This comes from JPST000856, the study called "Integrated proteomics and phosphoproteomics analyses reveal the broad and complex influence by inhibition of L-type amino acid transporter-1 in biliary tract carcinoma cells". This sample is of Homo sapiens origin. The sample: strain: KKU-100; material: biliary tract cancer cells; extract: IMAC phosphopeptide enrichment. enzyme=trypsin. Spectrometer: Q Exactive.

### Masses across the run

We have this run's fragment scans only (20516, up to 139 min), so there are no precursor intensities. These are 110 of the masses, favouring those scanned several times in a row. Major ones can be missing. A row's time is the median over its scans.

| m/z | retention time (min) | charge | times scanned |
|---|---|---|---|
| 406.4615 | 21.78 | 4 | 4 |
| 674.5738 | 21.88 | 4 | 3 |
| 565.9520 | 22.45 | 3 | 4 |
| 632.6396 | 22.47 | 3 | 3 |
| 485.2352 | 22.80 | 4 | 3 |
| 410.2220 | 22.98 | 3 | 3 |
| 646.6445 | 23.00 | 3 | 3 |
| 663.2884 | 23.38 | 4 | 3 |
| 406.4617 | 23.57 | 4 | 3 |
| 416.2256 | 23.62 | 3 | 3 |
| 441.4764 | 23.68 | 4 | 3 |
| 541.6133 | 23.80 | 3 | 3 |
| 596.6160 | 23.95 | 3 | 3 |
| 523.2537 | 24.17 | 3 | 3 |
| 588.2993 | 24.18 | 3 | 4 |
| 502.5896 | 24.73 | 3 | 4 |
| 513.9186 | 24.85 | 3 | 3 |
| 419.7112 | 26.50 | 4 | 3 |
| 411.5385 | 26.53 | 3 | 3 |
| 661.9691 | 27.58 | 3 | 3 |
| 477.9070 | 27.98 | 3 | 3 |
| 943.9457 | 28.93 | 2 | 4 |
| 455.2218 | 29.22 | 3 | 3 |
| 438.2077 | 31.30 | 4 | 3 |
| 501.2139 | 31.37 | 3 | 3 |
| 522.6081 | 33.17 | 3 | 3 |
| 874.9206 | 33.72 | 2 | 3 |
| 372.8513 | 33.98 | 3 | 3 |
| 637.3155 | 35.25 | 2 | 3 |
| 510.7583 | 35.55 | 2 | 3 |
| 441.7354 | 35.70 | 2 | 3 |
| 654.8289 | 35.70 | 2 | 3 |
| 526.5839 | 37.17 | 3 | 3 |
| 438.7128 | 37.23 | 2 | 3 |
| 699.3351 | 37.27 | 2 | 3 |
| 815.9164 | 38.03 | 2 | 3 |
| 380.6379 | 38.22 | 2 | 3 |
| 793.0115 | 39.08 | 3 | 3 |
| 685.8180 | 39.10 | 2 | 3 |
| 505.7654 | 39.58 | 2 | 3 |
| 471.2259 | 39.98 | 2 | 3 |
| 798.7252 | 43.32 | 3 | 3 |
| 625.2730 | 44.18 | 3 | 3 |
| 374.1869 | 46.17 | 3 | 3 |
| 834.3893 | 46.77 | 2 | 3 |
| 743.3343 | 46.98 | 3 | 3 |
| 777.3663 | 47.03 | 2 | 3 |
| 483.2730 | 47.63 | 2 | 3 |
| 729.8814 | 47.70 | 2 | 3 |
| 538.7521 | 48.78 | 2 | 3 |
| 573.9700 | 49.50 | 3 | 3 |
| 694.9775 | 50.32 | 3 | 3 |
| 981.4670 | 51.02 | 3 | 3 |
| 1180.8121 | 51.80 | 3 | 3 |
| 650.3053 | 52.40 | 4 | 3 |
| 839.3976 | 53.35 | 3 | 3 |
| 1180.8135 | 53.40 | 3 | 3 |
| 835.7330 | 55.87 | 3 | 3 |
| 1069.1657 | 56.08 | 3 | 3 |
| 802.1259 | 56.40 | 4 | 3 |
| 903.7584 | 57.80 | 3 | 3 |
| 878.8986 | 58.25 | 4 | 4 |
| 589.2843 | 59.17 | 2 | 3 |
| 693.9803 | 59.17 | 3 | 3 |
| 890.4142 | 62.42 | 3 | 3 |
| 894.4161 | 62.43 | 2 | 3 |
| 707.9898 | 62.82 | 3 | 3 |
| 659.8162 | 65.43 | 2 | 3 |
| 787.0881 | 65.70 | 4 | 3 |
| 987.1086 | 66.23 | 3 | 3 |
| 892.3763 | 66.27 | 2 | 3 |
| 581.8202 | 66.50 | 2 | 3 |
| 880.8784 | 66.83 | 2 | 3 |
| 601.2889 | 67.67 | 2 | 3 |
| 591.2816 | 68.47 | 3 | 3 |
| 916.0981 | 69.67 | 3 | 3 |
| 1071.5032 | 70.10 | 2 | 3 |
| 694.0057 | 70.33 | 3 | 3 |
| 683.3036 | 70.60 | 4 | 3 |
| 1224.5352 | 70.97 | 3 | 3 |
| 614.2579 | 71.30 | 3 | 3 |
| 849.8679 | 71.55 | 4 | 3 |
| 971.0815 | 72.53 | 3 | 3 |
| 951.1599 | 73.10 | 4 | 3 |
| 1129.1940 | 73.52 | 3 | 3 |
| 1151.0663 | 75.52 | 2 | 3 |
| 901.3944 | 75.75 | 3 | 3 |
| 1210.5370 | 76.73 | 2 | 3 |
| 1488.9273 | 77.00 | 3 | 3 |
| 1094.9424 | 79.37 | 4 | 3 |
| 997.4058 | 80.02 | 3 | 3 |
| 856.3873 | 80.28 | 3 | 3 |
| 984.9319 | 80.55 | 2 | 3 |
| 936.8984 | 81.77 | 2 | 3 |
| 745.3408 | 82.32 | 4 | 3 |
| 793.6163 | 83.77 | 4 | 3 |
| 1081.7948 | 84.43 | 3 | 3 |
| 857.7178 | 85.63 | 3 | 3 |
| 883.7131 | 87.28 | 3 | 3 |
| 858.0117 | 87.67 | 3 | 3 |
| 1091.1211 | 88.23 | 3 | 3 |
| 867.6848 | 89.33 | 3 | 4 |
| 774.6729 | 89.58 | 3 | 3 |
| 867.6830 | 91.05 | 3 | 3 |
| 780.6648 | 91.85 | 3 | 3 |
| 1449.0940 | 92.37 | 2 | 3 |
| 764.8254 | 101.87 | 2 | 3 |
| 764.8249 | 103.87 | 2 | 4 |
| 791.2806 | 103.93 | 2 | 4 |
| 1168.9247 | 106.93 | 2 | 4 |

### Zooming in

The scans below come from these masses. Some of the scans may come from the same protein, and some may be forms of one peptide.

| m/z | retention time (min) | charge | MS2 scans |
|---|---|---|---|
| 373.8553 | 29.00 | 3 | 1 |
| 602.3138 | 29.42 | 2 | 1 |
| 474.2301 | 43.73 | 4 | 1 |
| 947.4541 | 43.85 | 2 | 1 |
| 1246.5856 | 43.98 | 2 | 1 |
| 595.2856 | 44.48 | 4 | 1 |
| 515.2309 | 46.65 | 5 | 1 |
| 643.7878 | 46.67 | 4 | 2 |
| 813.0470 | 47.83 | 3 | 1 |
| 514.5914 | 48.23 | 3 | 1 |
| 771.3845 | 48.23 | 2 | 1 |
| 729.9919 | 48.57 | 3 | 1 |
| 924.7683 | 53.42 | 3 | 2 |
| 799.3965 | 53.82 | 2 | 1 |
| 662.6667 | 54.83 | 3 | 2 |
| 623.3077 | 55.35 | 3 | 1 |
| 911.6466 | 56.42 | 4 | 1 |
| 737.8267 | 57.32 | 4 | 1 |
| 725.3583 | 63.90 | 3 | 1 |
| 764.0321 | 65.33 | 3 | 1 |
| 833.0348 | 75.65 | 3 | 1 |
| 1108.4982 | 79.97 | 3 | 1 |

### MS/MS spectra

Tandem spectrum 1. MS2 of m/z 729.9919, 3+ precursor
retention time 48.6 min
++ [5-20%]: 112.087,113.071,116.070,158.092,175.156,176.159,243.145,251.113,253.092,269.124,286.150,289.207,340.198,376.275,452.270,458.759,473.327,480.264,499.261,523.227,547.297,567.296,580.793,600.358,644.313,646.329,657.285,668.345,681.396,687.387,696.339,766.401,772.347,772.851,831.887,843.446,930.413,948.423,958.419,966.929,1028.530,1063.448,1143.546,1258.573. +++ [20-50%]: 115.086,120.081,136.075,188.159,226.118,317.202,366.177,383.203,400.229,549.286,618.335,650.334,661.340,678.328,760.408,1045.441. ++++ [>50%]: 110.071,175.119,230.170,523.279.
Possible identities:
* (tmt)-SYS(ph)EHDDERVNFPQR, probability 99%
Marked peaks: 110.071 [imm. H], 112.087 [imm. R-NH3], 120.081 [imm. F], 136.075 [imm. Y], 158.092 [y1-NH3], 175.119 [y1], 226.118 [int. PQ], 230.170 [whole tag], 253.092 [int. HD], 286.150 [y2-NH3], 289.207 [a1], 317.202 [b1], 383.203 [y3-NH3], 400.229 [y3], 452.270 [a2], 458.759 [y7^2+], 480.264 [b2], 499.261 [int. ERVN], 523.227 [b7-H3PO4^2+], 523.279 [y8^2+], 547.297 [y4], 549.286 [b3-H3PO4], 580.793 [y9^2+], 644.313 [y5-NH3], 661.340 [y5], 678.328 [b4-H3PO4], 760.408 [y6], 772.347 [b11-H3PO4^2+], 772.851 [b11-H3PO4^2+ iso1], 930.413 [b6-H3PO4], 1028.530 [y8-NH3], 1045.441 [b7-H3PO4], 1143.546 [y9-NH3], 1258.573 [y10-NH3]

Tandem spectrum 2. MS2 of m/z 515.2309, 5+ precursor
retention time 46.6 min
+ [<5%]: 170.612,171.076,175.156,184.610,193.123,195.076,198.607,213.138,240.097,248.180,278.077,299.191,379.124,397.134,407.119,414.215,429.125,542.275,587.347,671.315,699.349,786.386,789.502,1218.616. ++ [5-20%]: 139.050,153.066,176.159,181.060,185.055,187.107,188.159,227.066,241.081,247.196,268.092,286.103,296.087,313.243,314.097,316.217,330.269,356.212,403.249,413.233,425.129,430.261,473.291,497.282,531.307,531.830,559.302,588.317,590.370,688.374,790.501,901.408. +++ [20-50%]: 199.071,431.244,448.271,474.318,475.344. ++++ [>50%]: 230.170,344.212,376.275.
Possible identities:
* (tmt)-NSQEDS(ph)EDS(ph)EDK(tmt)DVK(tmt), probability 99%
Marked peaks: 230.170 [whole tag], 316.217 [a1], 344.212 [b1], 376.275 [y1], 403.249 [a2], 413.233 [b2-H2O], 414.215 [b2-NH3], 431.244 [b2], 473.291 [int. DK(tmt)], 474.318 [y4^2+], 475.344 [y2], 531.307 [a3], 531.830 [y5^2+], 542.275 [b3-NH3], 559.302 [b3], 587.347 [y6-H2O^2+], 588.317 [int. DK(tmt)D], 590.370 [y3], 671.315 [b4-NH3], 688.374 [y8-H3PO4^2+]

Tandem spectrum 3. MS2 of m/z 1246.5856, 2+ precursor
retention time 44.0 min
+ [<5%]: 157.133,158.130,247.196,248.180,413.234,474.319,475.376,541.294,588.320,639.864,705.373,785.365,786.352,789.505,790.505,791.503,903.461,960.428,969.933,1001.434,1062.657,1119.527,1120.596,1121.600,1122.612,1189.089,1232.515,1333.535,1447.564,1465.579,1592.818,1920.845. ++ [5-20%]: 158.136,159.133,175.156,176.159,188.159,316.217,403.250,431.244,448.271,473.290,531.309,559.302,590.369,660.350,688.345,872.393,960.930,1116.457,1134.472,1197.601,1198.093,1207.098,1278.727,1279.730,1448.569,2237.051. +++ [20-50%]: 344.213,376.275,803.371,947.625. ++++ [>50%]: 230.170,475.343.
Compared with scan 2, this peptide measures about 79.96 Da lighter. Recurring here: scan 2's b1, b2, b3, y1, y2 and y3.
Possible identities:
* (tmt)-NSQEDS(ph)EDSEDK(tmt)DVK(tmt), probability 99%
Marked peaks: 230.170 [whole tag], 316.217 [a1], 344.213 [b1], 376.275 [y1], 403.250 [a2], 413.234 [b2-H2O], 431.244 [b2], 473.290 [int. DK(tmt)], 475.343 [y2], 531.309 [a3], 541.294 [b3-H2O], 559.302 [b3], 588.320 [int. DK(tmt)D], 590.369 [y3], 639.864 [y7^2+], 660.350 [a4], 688.345 [b4], 785.365 [b5-H2O], 786.352 [b5-NH3], 803.371 [b5], 872.393 [b6-H3PO4], 947.625 [y4], 960.428 [b13-H3PO4^2+], 960.930 [b13-H3PO4^2+ iso1], 1001.434 [b7-H3PO4], 1062.657 [y5], 1116.457 [b8-H3PO4], 1197.601 [prec-H3PO4^2+], 1198.093 [prec-H3PO4^2+ iso1], 1278.727 [y7], 1279.730 [y7 iso1], 1447.564 [b11-H3PO4], 1448.569 [b11-H3PO4 iso1]

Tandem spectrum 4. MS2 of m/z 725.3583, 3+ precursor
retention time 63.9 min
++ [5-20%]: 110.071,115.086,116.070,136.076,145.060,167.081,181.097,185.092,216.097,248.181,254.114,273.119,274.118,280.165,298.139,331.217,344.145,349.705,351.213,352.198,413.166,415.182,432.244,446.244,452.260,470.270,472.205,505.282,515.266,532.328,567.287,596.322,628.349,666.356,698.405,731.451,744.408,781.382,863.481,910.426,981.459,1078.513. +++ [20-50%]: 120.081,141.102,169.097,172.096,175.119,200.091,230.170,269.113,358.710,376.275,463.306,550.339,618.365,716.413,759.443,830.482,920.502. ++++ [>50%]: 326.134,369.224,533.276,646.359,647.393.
Possible identities:
* (tmt)-ESSIIAPAPAEDVDT(ph)PPR, probability 99%
Marked peaks: 175.119 [y1], 230.170 [whole tag], 298.139 [int. PAE], 326.134 [int. EDV-H2O], 331.217 [a1], 344.145 [int. EDV], 351.213 [y3-H2O], 352.198 [y3-NH3], 369.224 [y3], 413.166 [int. PAED], 415.182 [int. AEDV], 446.244 [b2], 452.260 [y4-H3PO4], 505.282 [a3], 515.266 [b3-H2O], 533.276 [b3], 567.287 [y5-H3PO4], 618.365 [a4], 628.349 [b4-H2O], 646.359 [b4], 666.356 [y6-H3PO4], 731.451 [a5], 759.443 [b5], 781.382 [y7-H3PO4], 830.482 [b6], 910.426 [y8-H3PO4], 981.459 [y9-H3PO4], 1078.513 [y10-H3PO4]

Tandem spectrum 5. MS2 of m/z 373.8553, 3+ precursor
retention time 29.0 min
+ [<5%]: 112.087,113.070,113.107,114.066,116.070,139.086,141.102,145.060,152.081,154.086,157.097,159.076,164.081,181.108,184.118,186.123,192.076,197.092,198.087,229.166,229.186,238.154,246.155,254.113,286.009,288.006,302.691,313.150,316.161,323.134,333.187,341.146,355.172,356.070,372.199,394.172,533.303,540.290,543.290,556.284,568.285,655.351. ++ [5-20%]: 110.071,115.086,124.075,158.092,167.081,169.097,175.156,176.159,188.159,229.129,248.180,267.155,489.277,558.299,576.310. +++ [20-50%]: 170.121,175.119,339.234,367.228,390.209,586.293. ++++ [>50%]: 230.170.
Possible identities:
* (tmt)-HPS(ph)VGSAR, probability 99%
Marked peaks: 110.071 [imm. H], 112.087 [imm. R-NH3], 145.060 [int. GS], 157.097 [int. VG], 158.092 [y1-NH3], 159.076 [int. SA], 175.119 [y1], 184.118 [b1^2+], 229.129 [y2-NH3], 230.170 [whole tag], 246.155 [y2], 267.155 [b3-H3PO4^2+], 316.161 [y3-NH3], 333.187 [y3], 339.234 [a1], 367.228 [b1], 372.199 [y4-H2O], 390.209 [y4], 489.277 [y5], 533.303 [b3-H3PO4], 558.299 [y6-H3PO4], 655.351 [y7-H3PO4]

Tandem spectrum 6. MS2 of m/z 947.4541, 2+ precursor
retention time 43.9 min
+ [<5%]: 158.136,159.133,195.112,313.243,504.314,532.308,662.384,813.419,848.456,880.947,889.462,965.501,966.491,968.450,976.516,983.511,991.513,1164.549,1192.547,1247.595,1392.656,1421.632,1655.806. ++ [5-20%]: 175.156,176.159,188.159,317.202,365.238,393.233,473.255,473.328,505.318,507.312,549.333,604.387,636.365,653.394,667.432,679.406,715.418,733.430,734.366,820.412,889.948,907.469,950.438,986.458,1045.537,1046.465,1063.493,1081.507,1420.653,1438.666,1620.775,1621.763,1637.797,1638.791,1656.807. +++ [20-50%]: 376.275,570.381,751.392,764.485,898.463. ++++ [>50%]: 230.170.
Possible identities:
* (tmt)-YRSDS(ph)QDEVEK(tmt), probability 99%
Marked peaks: 230.170 [whole tag], 365.238 [a1], 376.275 [y1], 393.233 [b1], 505.318 [y2], 532.308 [b2-NH3], 549.333 [b2], 604.387 [y3], 636.365 [b3], 715.418 [y4-H2O], 733.430 [y4], 734.366 [b4-NH3], 751.392 [b4], 820.412 [b5-H3PO4], 848.456 [y5], 898.463 [prec-H3PO4^2+], 976.516 [y6], 1045.537 [y7-H3PO4], 1063.493 [b7-H3PO4], 1192.547 [b8-H3PO4], 1247.595 [y9-H3PO4], 1420.653 [b10-H3PO4]

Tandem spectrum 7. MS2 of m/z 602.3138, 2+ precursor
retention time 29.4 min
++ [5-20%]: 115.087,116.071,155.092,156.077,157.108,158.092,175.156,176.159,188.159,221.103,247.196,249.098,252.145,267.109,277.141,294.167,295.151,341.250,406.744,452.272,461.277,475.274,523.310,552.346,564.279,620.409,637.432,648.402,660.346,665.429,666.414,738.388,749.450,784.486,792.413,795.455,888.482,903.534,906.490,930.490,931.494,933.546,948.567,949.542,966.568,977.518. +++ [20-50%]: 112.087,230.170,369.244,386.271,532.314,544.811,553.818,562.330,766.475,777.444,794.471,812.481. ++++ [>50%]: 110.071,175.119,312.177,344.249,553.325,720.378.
Possible identities:
* (tmt)-RPS(ph)LEHR, probability 99%
Marked peaks: 110.071 [imm. H], 112.087 [imm. R-NH3], 157.108 [y1-H2O], 158.092 [y1-NH3], 175.119 [y1], 230.170 [whole tag], 294.167 [y2-H2O], 295.151 [y2-NH3], 312.177 [y2], 386.271 [b1], 552.346 [b3-H3PO4], 553.325 [prec-H3PO4^2+], 665.429 [b4-H3PO4], 720.378 [y6-H3PO4], 794.471 [b5-H3PO4]

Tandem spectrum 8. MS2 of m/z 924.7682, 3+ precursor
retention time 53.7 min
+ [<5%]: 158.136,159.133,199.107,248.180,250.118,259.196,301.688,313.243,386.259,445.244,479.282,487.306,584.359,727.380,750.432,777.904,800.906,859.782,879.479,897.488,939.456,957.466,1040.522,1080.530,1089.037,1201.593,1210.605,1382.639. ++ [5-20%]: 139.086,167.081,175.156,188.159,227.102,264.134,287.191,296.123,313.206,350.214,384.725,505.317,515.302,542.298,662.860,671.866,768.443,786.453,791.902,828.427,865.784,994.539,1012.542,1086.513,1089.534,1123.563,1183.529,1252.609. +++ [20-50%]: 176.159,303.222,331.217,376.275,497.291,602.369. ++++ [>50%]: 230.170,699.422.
Possible identities:
* (tmt)-TPS(ph)PK(tmt)EEDEEPES(ph)PPEK(tmt), probability 98%
Marked peaks: 199.107 [int. EP-CO], 227.102 [int. EP], 230.170 [whole tag], 301.688 [y3^2+], 303.222 [a1], 331.217 [b1], 350.214 [y4^2+], 376.275 [y1], 384.725 [y5-H3PO4^2+], 487.306 [y2-H2O], 497.291 [b3-H3PO4], 505.317 [y2], 584.359 [y3-H2O], 602.369 [y3], 662.860 [b8-H3PO4^2+], 699.422 [y4], 727.380 [b9-H3PO4^2+], 768.443 [y5-H3PO4], 791.902 [b10-H3PO4^2+], 828.427 [int. PK(tmt)EED], 897.488 [y6-H3PO4], 957.466 [int. PK(tmt)EEDE], 994.539 [y7-H3PO4], 1040.522 [y14-H3PO4^2+]

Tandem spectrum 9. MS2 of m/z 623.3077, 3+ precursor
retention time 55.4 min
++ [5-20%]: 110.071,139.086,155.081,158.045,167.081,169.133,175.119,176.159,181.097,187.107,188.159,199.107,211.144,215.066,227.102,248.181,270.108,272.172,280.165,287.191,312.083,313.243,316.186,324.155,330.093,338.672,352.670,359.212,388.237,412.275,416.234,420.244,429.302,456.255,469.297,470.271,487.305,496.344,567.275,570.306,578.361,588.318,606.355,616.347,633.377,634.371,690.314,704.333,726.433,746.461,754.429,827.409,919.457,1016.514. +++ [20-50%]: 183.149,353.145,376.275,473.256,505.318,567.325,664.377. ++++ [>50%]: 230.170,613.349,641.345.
Possible identities:
* (tmt)-GEGPAIPGDT(ph)PPPTPR, probability 99%
Marked peaks: 175.119 [y1], 230.170 [whole tag], 270.108 [int. PGD], 272.172 [y2], 287.191 [b1], 388.237 [a2], 416.234 [b2], 470.271 [y4], 473.256 [b3], 567.325 [y5], 570.306 [b4], 613.349 [a5], 641.345 [b5], 664.377 [y6], 726.433 [a6], 754.429 [b6], 919.457 [y9-H3PO4], 1016.514 [y10-H3PO4]

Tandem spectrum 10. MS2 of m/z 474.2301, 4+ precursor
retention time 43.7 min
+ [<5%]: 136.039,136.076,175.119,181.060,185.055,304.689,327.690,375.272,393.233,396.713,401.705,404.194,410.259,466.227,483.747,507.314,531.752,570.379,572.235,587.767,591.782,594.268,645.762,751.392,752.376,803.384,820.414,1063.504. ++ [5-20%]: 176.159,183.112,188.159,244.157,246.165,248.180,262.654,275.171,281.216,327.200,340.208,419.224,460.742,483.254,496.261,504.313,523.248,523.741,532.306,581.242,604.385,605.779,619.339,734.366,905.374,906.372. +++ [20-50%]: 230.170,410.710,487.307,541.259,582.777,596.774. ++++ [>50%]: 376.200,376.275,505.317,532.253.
Same neutral mass as scan 6, at another charge and at about the same time. Shared peaks include scan 6's b1, b4, y1, y2 and y3.
Possible identities:
* (tmt)-YRSDS(ph)QDEVEK(tmt), probability 99%
Marked peaks: 136.076 [imm. Y], 230.170 [whole tag], 244.157 [y2-H2O^2+], 275.171 [b2^2+], 376.200 [b4^2+], 376.275 [y1], 393.233 [b1], 410.710 [b5-H3PO4^2+], 487.307 [y2-H2O], 505.317 [y2], 532.253 [b7-H3PO4^2+], 532.306 [b2-NH3], 572.235 [b7-H2O^2+], 581.242 [b7^2+], 596.774 [b8-H3PO4^2+], 604.385 [y3], 619.339 [b3-NH3], 645.762 [b8^2+], 734.366 [b4-NH3], 751.392 [b4], 820.414 [b5-H3PO4], 1063.504 [b7-H3PO4]

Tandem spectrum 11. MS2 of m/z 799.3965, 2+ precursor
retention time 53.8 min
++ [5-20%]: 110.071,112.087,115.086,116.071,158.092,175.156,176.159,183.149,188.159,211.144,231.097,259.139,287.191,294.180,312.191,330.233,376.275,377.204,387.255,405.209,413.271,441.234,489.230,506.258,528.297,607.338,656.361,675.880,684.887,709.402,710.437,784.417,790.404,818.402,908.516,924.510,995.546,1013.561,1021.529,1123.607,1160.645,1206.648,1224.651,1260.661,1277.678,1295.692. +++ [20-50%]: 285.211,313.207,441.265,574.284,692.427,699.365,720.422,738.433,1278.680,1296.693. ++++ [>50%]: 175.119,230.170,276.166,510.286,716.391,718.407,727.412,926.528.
Possible identities:
* (tmt)-M(ox)QS(ph)PIPLTETR, probability 99%
Marked peaks: 112.087 [imm. R-NH3], 158.092 [y1-NH3], 175.119 [y1], 230.170 [whole tag], 259.139 [y2-NH3], 276.166 [y2], 294.180 [int. PLT-H2O], 312.191 [int. PLT], 377.204 [b1], 405.209 [y3], 441.234 [int. PLTE], 441.265 [b2-CH4SO], 489.230 [y4-NH3], 506.258 [y4], 574.284 [b3-H3PO4], 699.365 [y6-NH3], 716.391 [y6], 784.417 [b5-H3PO4], 818.402 [b5-CH4SO], 908.516 [y8-H2O], 926.528 [y8], 995.546 [y9-H3PO4], 1123.607 [y10-H3PO4], 1224.651 [b9-H3PO4]

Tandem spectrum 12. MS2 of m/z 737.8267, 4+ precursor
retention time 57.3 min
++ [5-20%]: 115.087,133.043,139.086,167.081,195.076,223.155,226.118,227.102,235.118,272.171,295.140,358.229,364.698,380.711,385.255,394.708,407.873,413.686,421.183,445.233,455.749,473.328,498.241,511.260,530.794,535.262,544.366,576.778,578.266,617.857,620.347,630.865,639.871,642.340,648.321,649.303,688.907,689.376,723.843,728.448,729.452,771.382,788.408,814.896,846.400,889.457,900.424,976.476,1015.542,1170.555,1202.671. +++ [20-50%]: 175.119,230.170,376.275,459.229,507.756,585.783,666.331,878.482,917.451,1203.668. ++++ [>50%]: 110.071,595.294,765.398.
Possible identities:
* (tmt)-RGESEEPSS(ph)PQS(ph)LC(cam)HLVAPGHER, probability 85%
* (tmt)-RGESEEPS(ph)SPQS(ph)LC(cam)HLVAPGHER, probability 10%
Marked peaks, taking the likeliest candidate: 110.071 [imm. H], 133.043 [imm. C(cam)], 175.119 [y1], 226.118 [int. PQ], 227.102 [int. EP], 230.170 [whole tag], 394.708 [b5^2+], 421.183 [int. PGHE], 459.229 [b6^2+], 498.241 [y4], 507.756 [b7^2+], 578.266 [y5-NH3], 585.783 [b9-H3PO4^2+], 595.294 [y5], 642.340 [b4-NH3], 648.321 [y6-H2O], 649.303 [y6-NH3], 666.331 [y6], 765.398 [y7], 771.382 [b5-NH3], 788.408 [b5], 878.482 [y8], 889.457 [a6], 900.424 [b6-NH3], 917.451 [b6], 1015.542 [y9], 1170.555 [b9-H3PO4]

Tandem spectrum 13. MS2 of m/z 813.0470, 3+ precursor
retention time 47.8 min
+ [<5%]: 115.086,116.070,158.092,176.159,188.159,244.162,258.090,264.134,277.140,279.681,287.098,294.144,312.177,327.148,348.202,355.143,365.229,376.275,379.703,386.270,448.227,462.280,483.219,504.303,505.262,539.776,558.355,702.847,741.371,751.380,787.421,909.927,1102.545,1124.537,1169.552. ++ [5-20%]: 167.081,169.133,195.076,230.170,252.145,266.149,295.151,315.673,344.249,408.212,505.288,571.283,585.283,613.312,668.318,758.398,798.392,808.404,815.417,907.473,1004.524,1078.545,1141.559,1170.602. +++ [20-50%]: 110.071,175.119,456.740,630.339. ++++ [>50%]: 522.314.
Possible identities:
* (tmt)-REDQGPPC(cam)PS(ph)PVGGGDPLHR, probability 99%
Marked peaks: 110.071 [imm. H], 158.092 [y1-NH3], 175.119 [y1], 230.170 [whole tag], 258.090 [int. PC(cam)], 287.098 [int. GGGD], 295.151 [y2-NH3], 312.177 [y2], 315.673 [b3^2+], 348.202 [int. PLH], 355.143 [int. PPC(cam)], 379.703 [b4^2+], 386.270 [b1], 408.212 [b5^2+], 448.227 [b6-NH3^2+], 456.740 [b6^2+], 483.219 [int. PVGGGD], 504.303 [y4-H2O], 505.262 [b7^2+], 505.288 [y4-NH3], 522.314 [y4], 585.283 [b8^2+], 613.312 [b3-NH3], 630.339 [b3], 668.318 [b10-H3PO4^2+], 741.371 [b4-NH3], 751.380 [y7], 758.398 [b4], 787.421 [a5], 798.392 [b5-NH3], 808.404 [y8], 815.417 [b5], 907.473 [y9], 1004.524 [y10], 1141.559 [a8], 1169.552 [b8], 1170.602 [y12-H3PO4]

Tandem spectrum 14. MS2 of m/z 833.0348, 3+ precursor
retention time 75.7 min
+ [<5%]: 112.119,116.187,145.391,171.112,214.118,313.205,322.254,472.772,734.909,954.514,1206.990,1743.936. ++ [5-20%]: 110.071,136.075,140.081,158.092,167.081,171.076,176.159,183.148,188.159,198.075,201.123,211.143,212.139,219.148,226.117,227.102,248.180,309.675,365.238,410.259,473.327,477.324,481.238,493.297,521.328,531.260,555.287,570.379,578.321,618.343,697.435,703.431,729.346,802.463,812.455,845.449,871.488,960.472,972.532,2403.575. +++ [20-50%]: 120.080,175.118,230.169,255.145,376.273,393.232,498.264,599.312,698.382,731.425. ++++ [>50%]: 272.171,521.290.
Possible identities:
* (tmt)-YQPLAS(ph)TAS(ph)DNDFVTPEPR, probability 70%
* (tmt)-YQPLAST(ph)AS(ph)DNDFVTPEPR, probability 20%
Marked peaks, taking the likeliest candidate: 120.080 [imm. F], 136.075 [imm. Y], 158.092 [y1-NH3], 175.118 [y1], 183.148 [int. PL-CO], 201.123 [int. VT], 211.143 [int. PL], 226.117 [int. QP], 227.102 [int. PE], 230.169 [whole tag], 255.145 [y2-NH3], 272.171 [y2], 365.238 [a1], 393.232 [b1], 481.238 [y4-NH3], 493.297 [a2], 498.264 [y4], 521.290 [b2], 599.312 [y5], 618.343 [b3], 698.382 [y6], 703.431 [a4], 731.425 [b4], 802.463 [b5], 845.449 [y7], 871.488 [b6-H3PO4], 960.472 [y8], 972.532 [b7-H3PO4]

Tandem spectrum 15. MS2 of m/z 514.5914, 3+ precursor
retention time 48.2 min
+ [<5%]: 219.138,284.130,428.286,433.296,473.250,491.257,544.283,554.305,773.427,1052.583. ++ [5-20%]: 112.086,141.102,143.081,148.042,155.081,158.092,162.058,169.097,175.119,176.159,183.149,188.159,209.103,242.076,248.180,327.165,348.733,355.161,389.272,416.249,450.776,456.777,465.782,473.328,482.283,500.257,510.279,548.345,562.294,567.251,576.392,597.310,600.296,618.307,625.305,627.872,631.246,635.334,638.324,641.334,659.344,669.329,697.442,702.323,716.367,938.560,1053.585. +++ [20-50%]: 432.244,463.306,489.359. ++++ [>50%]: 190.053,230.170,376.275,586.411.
Possible identities:
* (ac)-M(ox)DTS(ph)RVQPIK(tmt), probability 60%
* (ac)-M(ox)DT(ph)SRVQPIK(tmt), probability 35%
Marked peaks, taking the likeliest candidate: 112.086 [imm. R-NH3], 162.058 [a1], 190.053 [b1], 230.170 [whole tag], 376.275 [y1], 489.359 [y2], 586.411 [y3], 627.872 [y9-H3PO4^2+], 631.246 [b5-H3PO4], 697.442 [y4-NH3]

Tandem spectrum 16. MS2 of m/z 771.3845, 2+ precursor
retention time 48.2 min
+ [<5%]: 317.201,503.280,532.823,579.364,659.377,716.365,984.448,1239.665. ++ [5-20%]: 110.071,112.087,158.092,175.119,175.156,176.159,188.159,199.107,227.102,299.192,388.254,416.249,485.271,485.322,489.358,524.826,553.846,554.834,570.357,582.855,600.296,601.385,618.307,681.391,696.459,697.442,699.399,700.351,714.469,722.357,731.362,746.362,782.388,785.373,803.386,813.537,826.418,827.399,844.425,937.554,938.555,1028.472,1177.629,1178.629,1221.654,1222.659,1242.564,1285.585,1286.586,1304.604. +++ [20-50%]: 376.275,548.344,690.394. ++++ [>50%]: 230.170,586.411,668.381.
Possible identities:
* (ac)-M(ox)DTS(ph)RVQPIK(tmt), probability 65%
* (ac)-M(ox)DT(ph)SRVQPIK(tmt), probability 30%
Marked peaks, taking the likeliest candidate: 112.087 [imm. R-NH3], 230.170 [whole tag], 376.275 [y1], 485.322 [y6^2+], 489.358 [y2], 570.357 [y8-H3PO4^2+], 586.411 [y3], 696.459 [y4-H2O], 697.442 [y4-NH3], 714.469 [y4], 813.537 [y5]

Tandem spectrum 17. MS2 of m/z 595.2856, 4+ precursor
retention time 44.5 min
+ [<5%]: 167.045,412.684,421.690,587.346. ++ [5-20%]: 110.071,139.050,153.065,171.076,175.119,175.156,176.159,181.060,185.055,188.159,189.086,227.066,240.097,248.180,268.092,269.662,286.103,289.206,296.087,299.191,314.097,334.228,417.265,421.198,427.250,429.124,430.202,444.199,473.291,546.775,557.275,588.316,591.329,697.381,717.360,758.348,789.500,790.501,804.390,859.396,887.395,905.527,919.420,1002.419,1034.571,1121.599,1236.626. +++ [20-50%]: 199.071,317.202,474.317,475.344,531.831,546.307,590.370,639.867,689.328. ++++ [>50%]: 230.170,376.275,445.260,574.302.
Compared with scan 3, this peptide measures about 114.04 Da lighter. The peaks in common include that scan's y1, y2, y3 and y7^2+. Shifted by that mass: that scan's b2 to 317.202 (b1 here), b3 to 445.260 (b2 here), b4 to 574.302 (b3 here), b5 to 689.328 (b4 here).
Possible identities:
* (tmt)-SQEDS(ph)EDSEDK(tmt)DVK(tmt), probability 99%
Marked peaks: 230.170 [whole tag], 289.206 [a1], 317.202 [b1], 376.275 [y1], 417.265 [a2], 427.250 [b2-H2O], 445.260 [b2], 473.291 [int. DK(tmt)], 474.317 [y4^2+], 475.344 [y2], 531.831 [y5^2+], 546.307 [a3], 557.275 [b3-NH3], 574.302 [b3], 587.346 [y6-H2O^2+], 588.316 [int. DK(tmt)D], 590.370 [y3], 639.867 [y7^2+], 689.328 [b4], 697.381 [y8^2+], 717.360 [int. EDK(tmt)D], 758.348 [b5-H3PO4], 887.395 [b6-H3PO4], 1002.419 [b7-H3PO4]

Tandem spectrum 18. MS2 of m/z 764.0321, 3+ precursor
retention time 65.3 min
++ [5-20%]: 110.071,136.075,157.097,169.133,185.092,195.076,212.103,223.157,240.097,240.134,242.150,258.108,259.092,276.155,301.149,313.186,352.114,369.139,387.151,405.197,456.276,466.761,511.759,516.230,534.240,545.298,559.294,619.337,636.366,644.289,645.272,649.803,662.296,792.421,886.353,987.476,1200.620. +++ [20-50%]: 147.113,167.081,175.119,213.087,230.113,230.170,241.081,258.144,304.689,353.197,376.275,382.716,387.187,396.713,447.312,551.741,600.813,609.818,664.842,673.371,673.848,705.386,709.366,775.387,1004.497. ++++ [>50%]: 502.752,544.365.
Possible identities: no reliable match

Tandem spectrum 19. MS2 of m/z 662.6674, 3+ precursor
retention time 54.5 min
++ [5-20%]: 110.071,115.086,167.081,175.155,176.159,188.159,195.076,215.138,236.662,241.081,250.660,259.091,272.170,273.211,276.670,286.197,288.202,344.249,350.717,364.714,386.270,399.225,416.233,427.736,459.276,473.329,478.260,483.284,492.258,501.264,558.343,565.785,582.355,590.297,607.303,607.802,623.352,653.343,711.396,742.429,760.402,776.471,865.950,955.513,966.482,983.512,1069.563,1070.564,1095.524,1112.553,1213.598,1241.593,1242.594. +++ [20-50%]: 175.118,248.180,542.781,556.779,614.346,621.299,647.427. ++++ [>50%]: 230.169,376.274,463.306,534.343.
Possible identities:
* (tmt)-RNVES(ph)GEEELASK(tmt), probability 99%
Marked peaks: 230.169 [whole tag], 241.081 [int. EE-H2O], 250.660 [b2^2+], 259.091 [int. EE], 364.714 [b4^2+], 376.274 [y1], 386.270 [b1], 399.225 [b5-H3PO4^2+], 427.736 [b6-H3PO4^2+], 463.306 [y2], 483.284 [b2-NH3], 492.258 [b7-H3PO4^2+], 534.343 [y3], 556.779 [b8-H3PO4^2+], 582.355 [b3-NH3], 621.299 [b9-H3PO4^2+], 647.427 [y4], 711.396 [b4-NH3], 776.471 [y5], 983.512 [b7-H3PO4], 1112.553 [b8-H3PO4], 1241.593 [b9-H3PO4], 1242.594 [b9-H3PO4 iso1]

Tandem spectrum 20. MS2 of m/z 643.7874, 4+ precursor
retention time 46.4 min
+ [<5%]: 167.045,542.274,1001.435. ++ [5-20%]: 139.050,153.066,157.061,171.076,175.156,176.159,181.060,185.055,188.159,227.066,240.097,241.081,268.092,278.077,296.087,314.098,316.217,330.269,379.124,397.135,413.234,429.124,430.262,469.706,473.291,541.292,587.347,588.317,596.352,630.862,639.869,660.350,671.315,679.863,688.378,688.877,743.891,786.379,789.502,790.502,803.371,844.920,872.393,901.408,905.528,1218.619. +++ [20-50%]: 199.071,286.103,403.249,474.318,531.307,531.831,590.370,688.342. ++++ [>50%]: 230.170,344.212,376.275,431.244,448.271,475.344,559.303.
Same neutral mass as scan 2, in a different charge state and at about the same time. The peaks in common include that scan's b1, b2, b3, y1, y2, y3, y4^2+ and y5^2+.
Possible identities:
* (tmt)-NSQEDS(ph)EDS(ph)EDK(tmt)DVK(tmt), probability 99%
Marked peaks: 230.170 [whole tag], 316.217 [a1], 344.212 [b1], 376.275 [y1], 403.249 [a2], 413.234 [b2-H2O], 431.244 [b2], 473.291 [int. DK(tmt)], 474.318 [y4^2+], 475.344 [y2], 531.307 [a3], 531.831 [y5^2+], 541.292 [b3-H2O], 542.274 [b3-NH3], 559.303 [b3], 587.347 [y6-H2O^2+], 588.317 [int. DK(tmt)D], 590.370 [y3], 596.352 [y6^2+], 630.862 [y7-H3PO4^2+], 660.350 [a4], 671.315 [b4-NH3], 688.342 [b4], 688.378 [y8-H3PO4^2+], 688.877 [y8-H3PO4^2+ iso1], 803.371 [b5], 872.393 [b6-H3PO4], 1001.435 [b7-H3PO4]

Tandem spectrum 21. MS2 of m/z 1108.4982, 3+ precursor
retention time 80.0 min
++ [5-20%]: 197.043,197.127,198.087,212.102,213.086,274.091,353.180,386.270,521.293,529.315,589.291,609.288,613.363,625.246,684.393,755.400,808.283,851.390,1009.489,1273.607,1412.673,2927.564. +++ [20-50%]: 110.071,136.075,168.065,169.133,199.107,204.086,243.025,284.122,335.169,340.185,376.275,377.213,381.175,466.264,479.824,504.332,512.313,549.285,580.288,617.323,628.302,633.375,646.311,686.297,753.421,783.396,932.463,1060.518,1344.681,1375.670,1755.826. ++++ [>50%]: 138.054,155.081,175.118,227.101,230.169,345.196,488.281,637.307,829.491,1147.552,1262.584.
Possible identities:
* (tmt)-RGS(ph)TAS(ph)QYDNVPGPELDSGASVEEALER, probability 45%
* (tmt)-RGS(ph)TASQY(ph)DNVPGPELDSGASVEEALER, probability 25%
* (tmt)-RGST(ph)AS(ph)QYDNVPGPELDSGASVEEALER, probability 15%
* (tmt)-RGST(ph)ASQY(ph)DNVPGPELDSGASVEEALER, probability 10%
Marked peaks, taking the likeliest candidate: 136.075 [imm. Y], 175.118 [y1], 230.169 [whole tag], 284.122 [int. GPE], 340.185 [int. PEL], 381.175 [int. PGPE], 386.270 [b1], 488.281 [y4], 512.313 [b3-H3PO4], 609.288 [int. PGPELD], 613.363 [b4-H3PO4], 617.323 [y5], 684.393 [b5-H3PO4], 686.297 [b10-H3PO4^2+], 851.390 [b6-H3PO4], 932.463 [y8], 1060.518 [y10], 1147.552 [y11], 1262.584 [y12], 1375.670 [y13], 1755.826 [y17]

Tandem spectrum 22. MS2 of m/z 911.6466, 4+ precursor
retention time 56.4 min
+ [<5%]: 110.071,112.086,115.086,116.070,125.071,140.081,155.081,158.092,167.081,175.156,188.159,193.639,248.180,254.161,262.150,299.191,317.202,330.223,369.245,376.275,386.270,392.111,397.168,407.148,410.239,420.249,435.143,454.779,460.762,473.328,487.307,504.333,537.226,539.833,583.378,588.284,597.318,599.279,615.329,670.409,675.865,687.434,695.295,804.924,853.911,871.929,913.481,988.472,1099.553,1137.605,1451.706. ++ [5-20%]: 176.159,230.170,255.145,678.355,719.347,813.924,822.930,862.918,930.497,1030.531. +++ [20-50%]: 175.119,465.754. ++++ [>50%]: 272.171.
Possible identities:
* (tmt)-RLTSC(cam)T(ph)PGLEDEK(tmt)EAS(ph)ENETDM(ox)EDPR, probability 30%
* (tmt)-RLTSC(cam)T(ph)PGLEDEK(tmt)EASENET(ph)DM(ox)EDPR, probability 25%
* other, probability 45%
Marked peaks, taking the likeliest candidate: 112.086 [imm. R-NH3], 155.081 [int. PG], 158.092 [y1-NH3], 175.119 [y1], 193.639 [b1^2+], 230.170 [whole tag], 254.161 [y2-H2O], 255.145 [y2-NH3], 272.171 [y2], 386.270 [b1], 392.111 [int. DM(ox)E], 465.754 [b6-H3PO4^2+], 487.307 [int. EK(tmt)], 583.378 [b3-NH3], 599.279 [y5-CH4SO], 670.409 [b4-NH3], 687.434 [b4], 930.497 [b6-H3PO4]

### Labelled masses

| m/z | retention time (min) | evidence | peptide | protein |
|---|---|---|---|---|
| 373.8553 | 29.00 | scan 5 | (tmt)-HPS(ph)VGSAR | FRS2 |
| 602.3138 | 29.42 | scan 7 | (tmt)-RPS(ph)LEHR | FRS2 |
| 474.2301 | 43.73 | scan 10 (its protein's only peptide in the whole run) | (tmt)-YRSDS(ph)QDEVEK(tmt) | MTFR1 (rests on one peptide) |
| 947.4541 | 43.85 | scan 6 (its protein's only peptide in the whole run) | (tmt)-YRSDS(ph)QDEVEK(tmt) | MTFR1 (rests on one peptide) |
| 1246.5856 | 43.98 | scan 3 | (tmt)-NSQEDS(ph)EDSEDK(tmt)DVK(tmt) | NUCKS1 |
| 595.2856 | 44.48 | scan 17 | (tmt)-SQEDS(ph)EDSEDK(tmt)DVK(tmt) | NUCKS1 |
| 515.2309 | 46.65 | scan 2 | (tmt)-NSQEDS(ph)EDS(ph)EDK(tmt)DVK(tmt) | NUCKS1 |
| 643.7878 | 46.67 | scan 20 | (tmt)-NSQEDS(ph)EDS(ph)EDK(tmt)DVK(tmt) | NUCKS1 |
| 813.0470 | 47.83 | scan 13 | (tmt)-REDQGPPC(cam)PS(ph)PVGGGDPLHR | PKD2 |
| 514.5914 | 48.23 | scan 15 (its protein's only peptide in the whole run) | (ac)-M(ox)DTS(ph)RVQPIK(tmt) (site uncertain) | RPS28 (rests on one peptide) |
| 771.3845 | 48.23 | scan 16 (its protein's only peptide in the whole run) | (ac)-M(ox)DTS(ph)RVQPIK(tmt) (site uncertain) | RPS28 (rests on one peptide) |
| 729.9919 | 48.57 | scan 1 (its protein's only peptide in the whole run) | (tmt)-SYS(ph)EHDDERVNFPQR | NXF1 (rests on one peptide) |
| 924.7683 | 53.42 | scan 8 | (tmt)-TPS(ph)PK(tmt)EEDEEPES(ph)PPEK(tmt) | NUCKS1 |
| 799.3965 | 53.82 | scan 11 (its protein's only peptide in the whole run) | (tmt)-M(ox)QS(ph)PIPLTETR | CTU2 (rests on one peptide) |
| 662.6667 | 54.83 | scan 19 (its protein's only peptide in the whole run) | (tmt)-RNVES(ph)GEEELASK(tmt) | PGAM5 (rests on one peptide) |
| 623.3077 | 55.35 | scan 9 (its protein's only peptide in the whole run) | (tmt)-GEGPAIPGDT(ph)PPPTPR | PPFIA3 (rests on one peptide) |
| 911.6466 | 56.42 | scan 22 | (tmt)-RLTSC(cam)T(ph)PGLEDEK(tmt)EAS(ph)ENETDM(ox)EDPR (only a guess) | SYNE2, if the peptide is right |
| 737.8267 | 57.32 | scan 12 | (tmt)-RGESEEPSS(ph)PQS(ph)LC(cam)HLVAPGHER (site uncertain) | SYNE2 |
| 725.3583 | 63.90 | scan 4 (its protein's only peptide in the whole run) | (tmt)-ESSIIAPAPAEDVDT(ph)PPR | EZH2 (rests on one peptide) |
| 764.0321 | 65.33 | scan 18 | unassigned | - |
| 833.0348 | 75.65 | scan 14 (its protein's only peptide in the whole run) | (tmt)-YQPLAS(ph)TAS(ph)DNDFVTPEPR (site uncertain) | NCAPD2 (rests on one peptide) |
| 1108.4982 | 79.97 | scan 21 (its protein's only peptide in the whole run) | (tmt)-RGS(ph)TAS(ph)QYDNVPGPELDSGASVEEALER (site uncertain) | USP6NL (rests on one peptide) |

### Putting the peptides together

- Scans 2, 3, 8, 17 and 20: 3 peptides of Nuclear ubiquitous casein and cyclin-dependent kinase substrate 1 (NUCKS1, Q9H1E3). These scans cover residues 53-67 and 202-218 of its 243 residues.
- Scans 5 and 7: 2 peptides of Fibroblast growth factor receptor substrate 2 (FRS2, Q8WU20). These scans cover residues 167-174 and 426-432 of its 508 residues.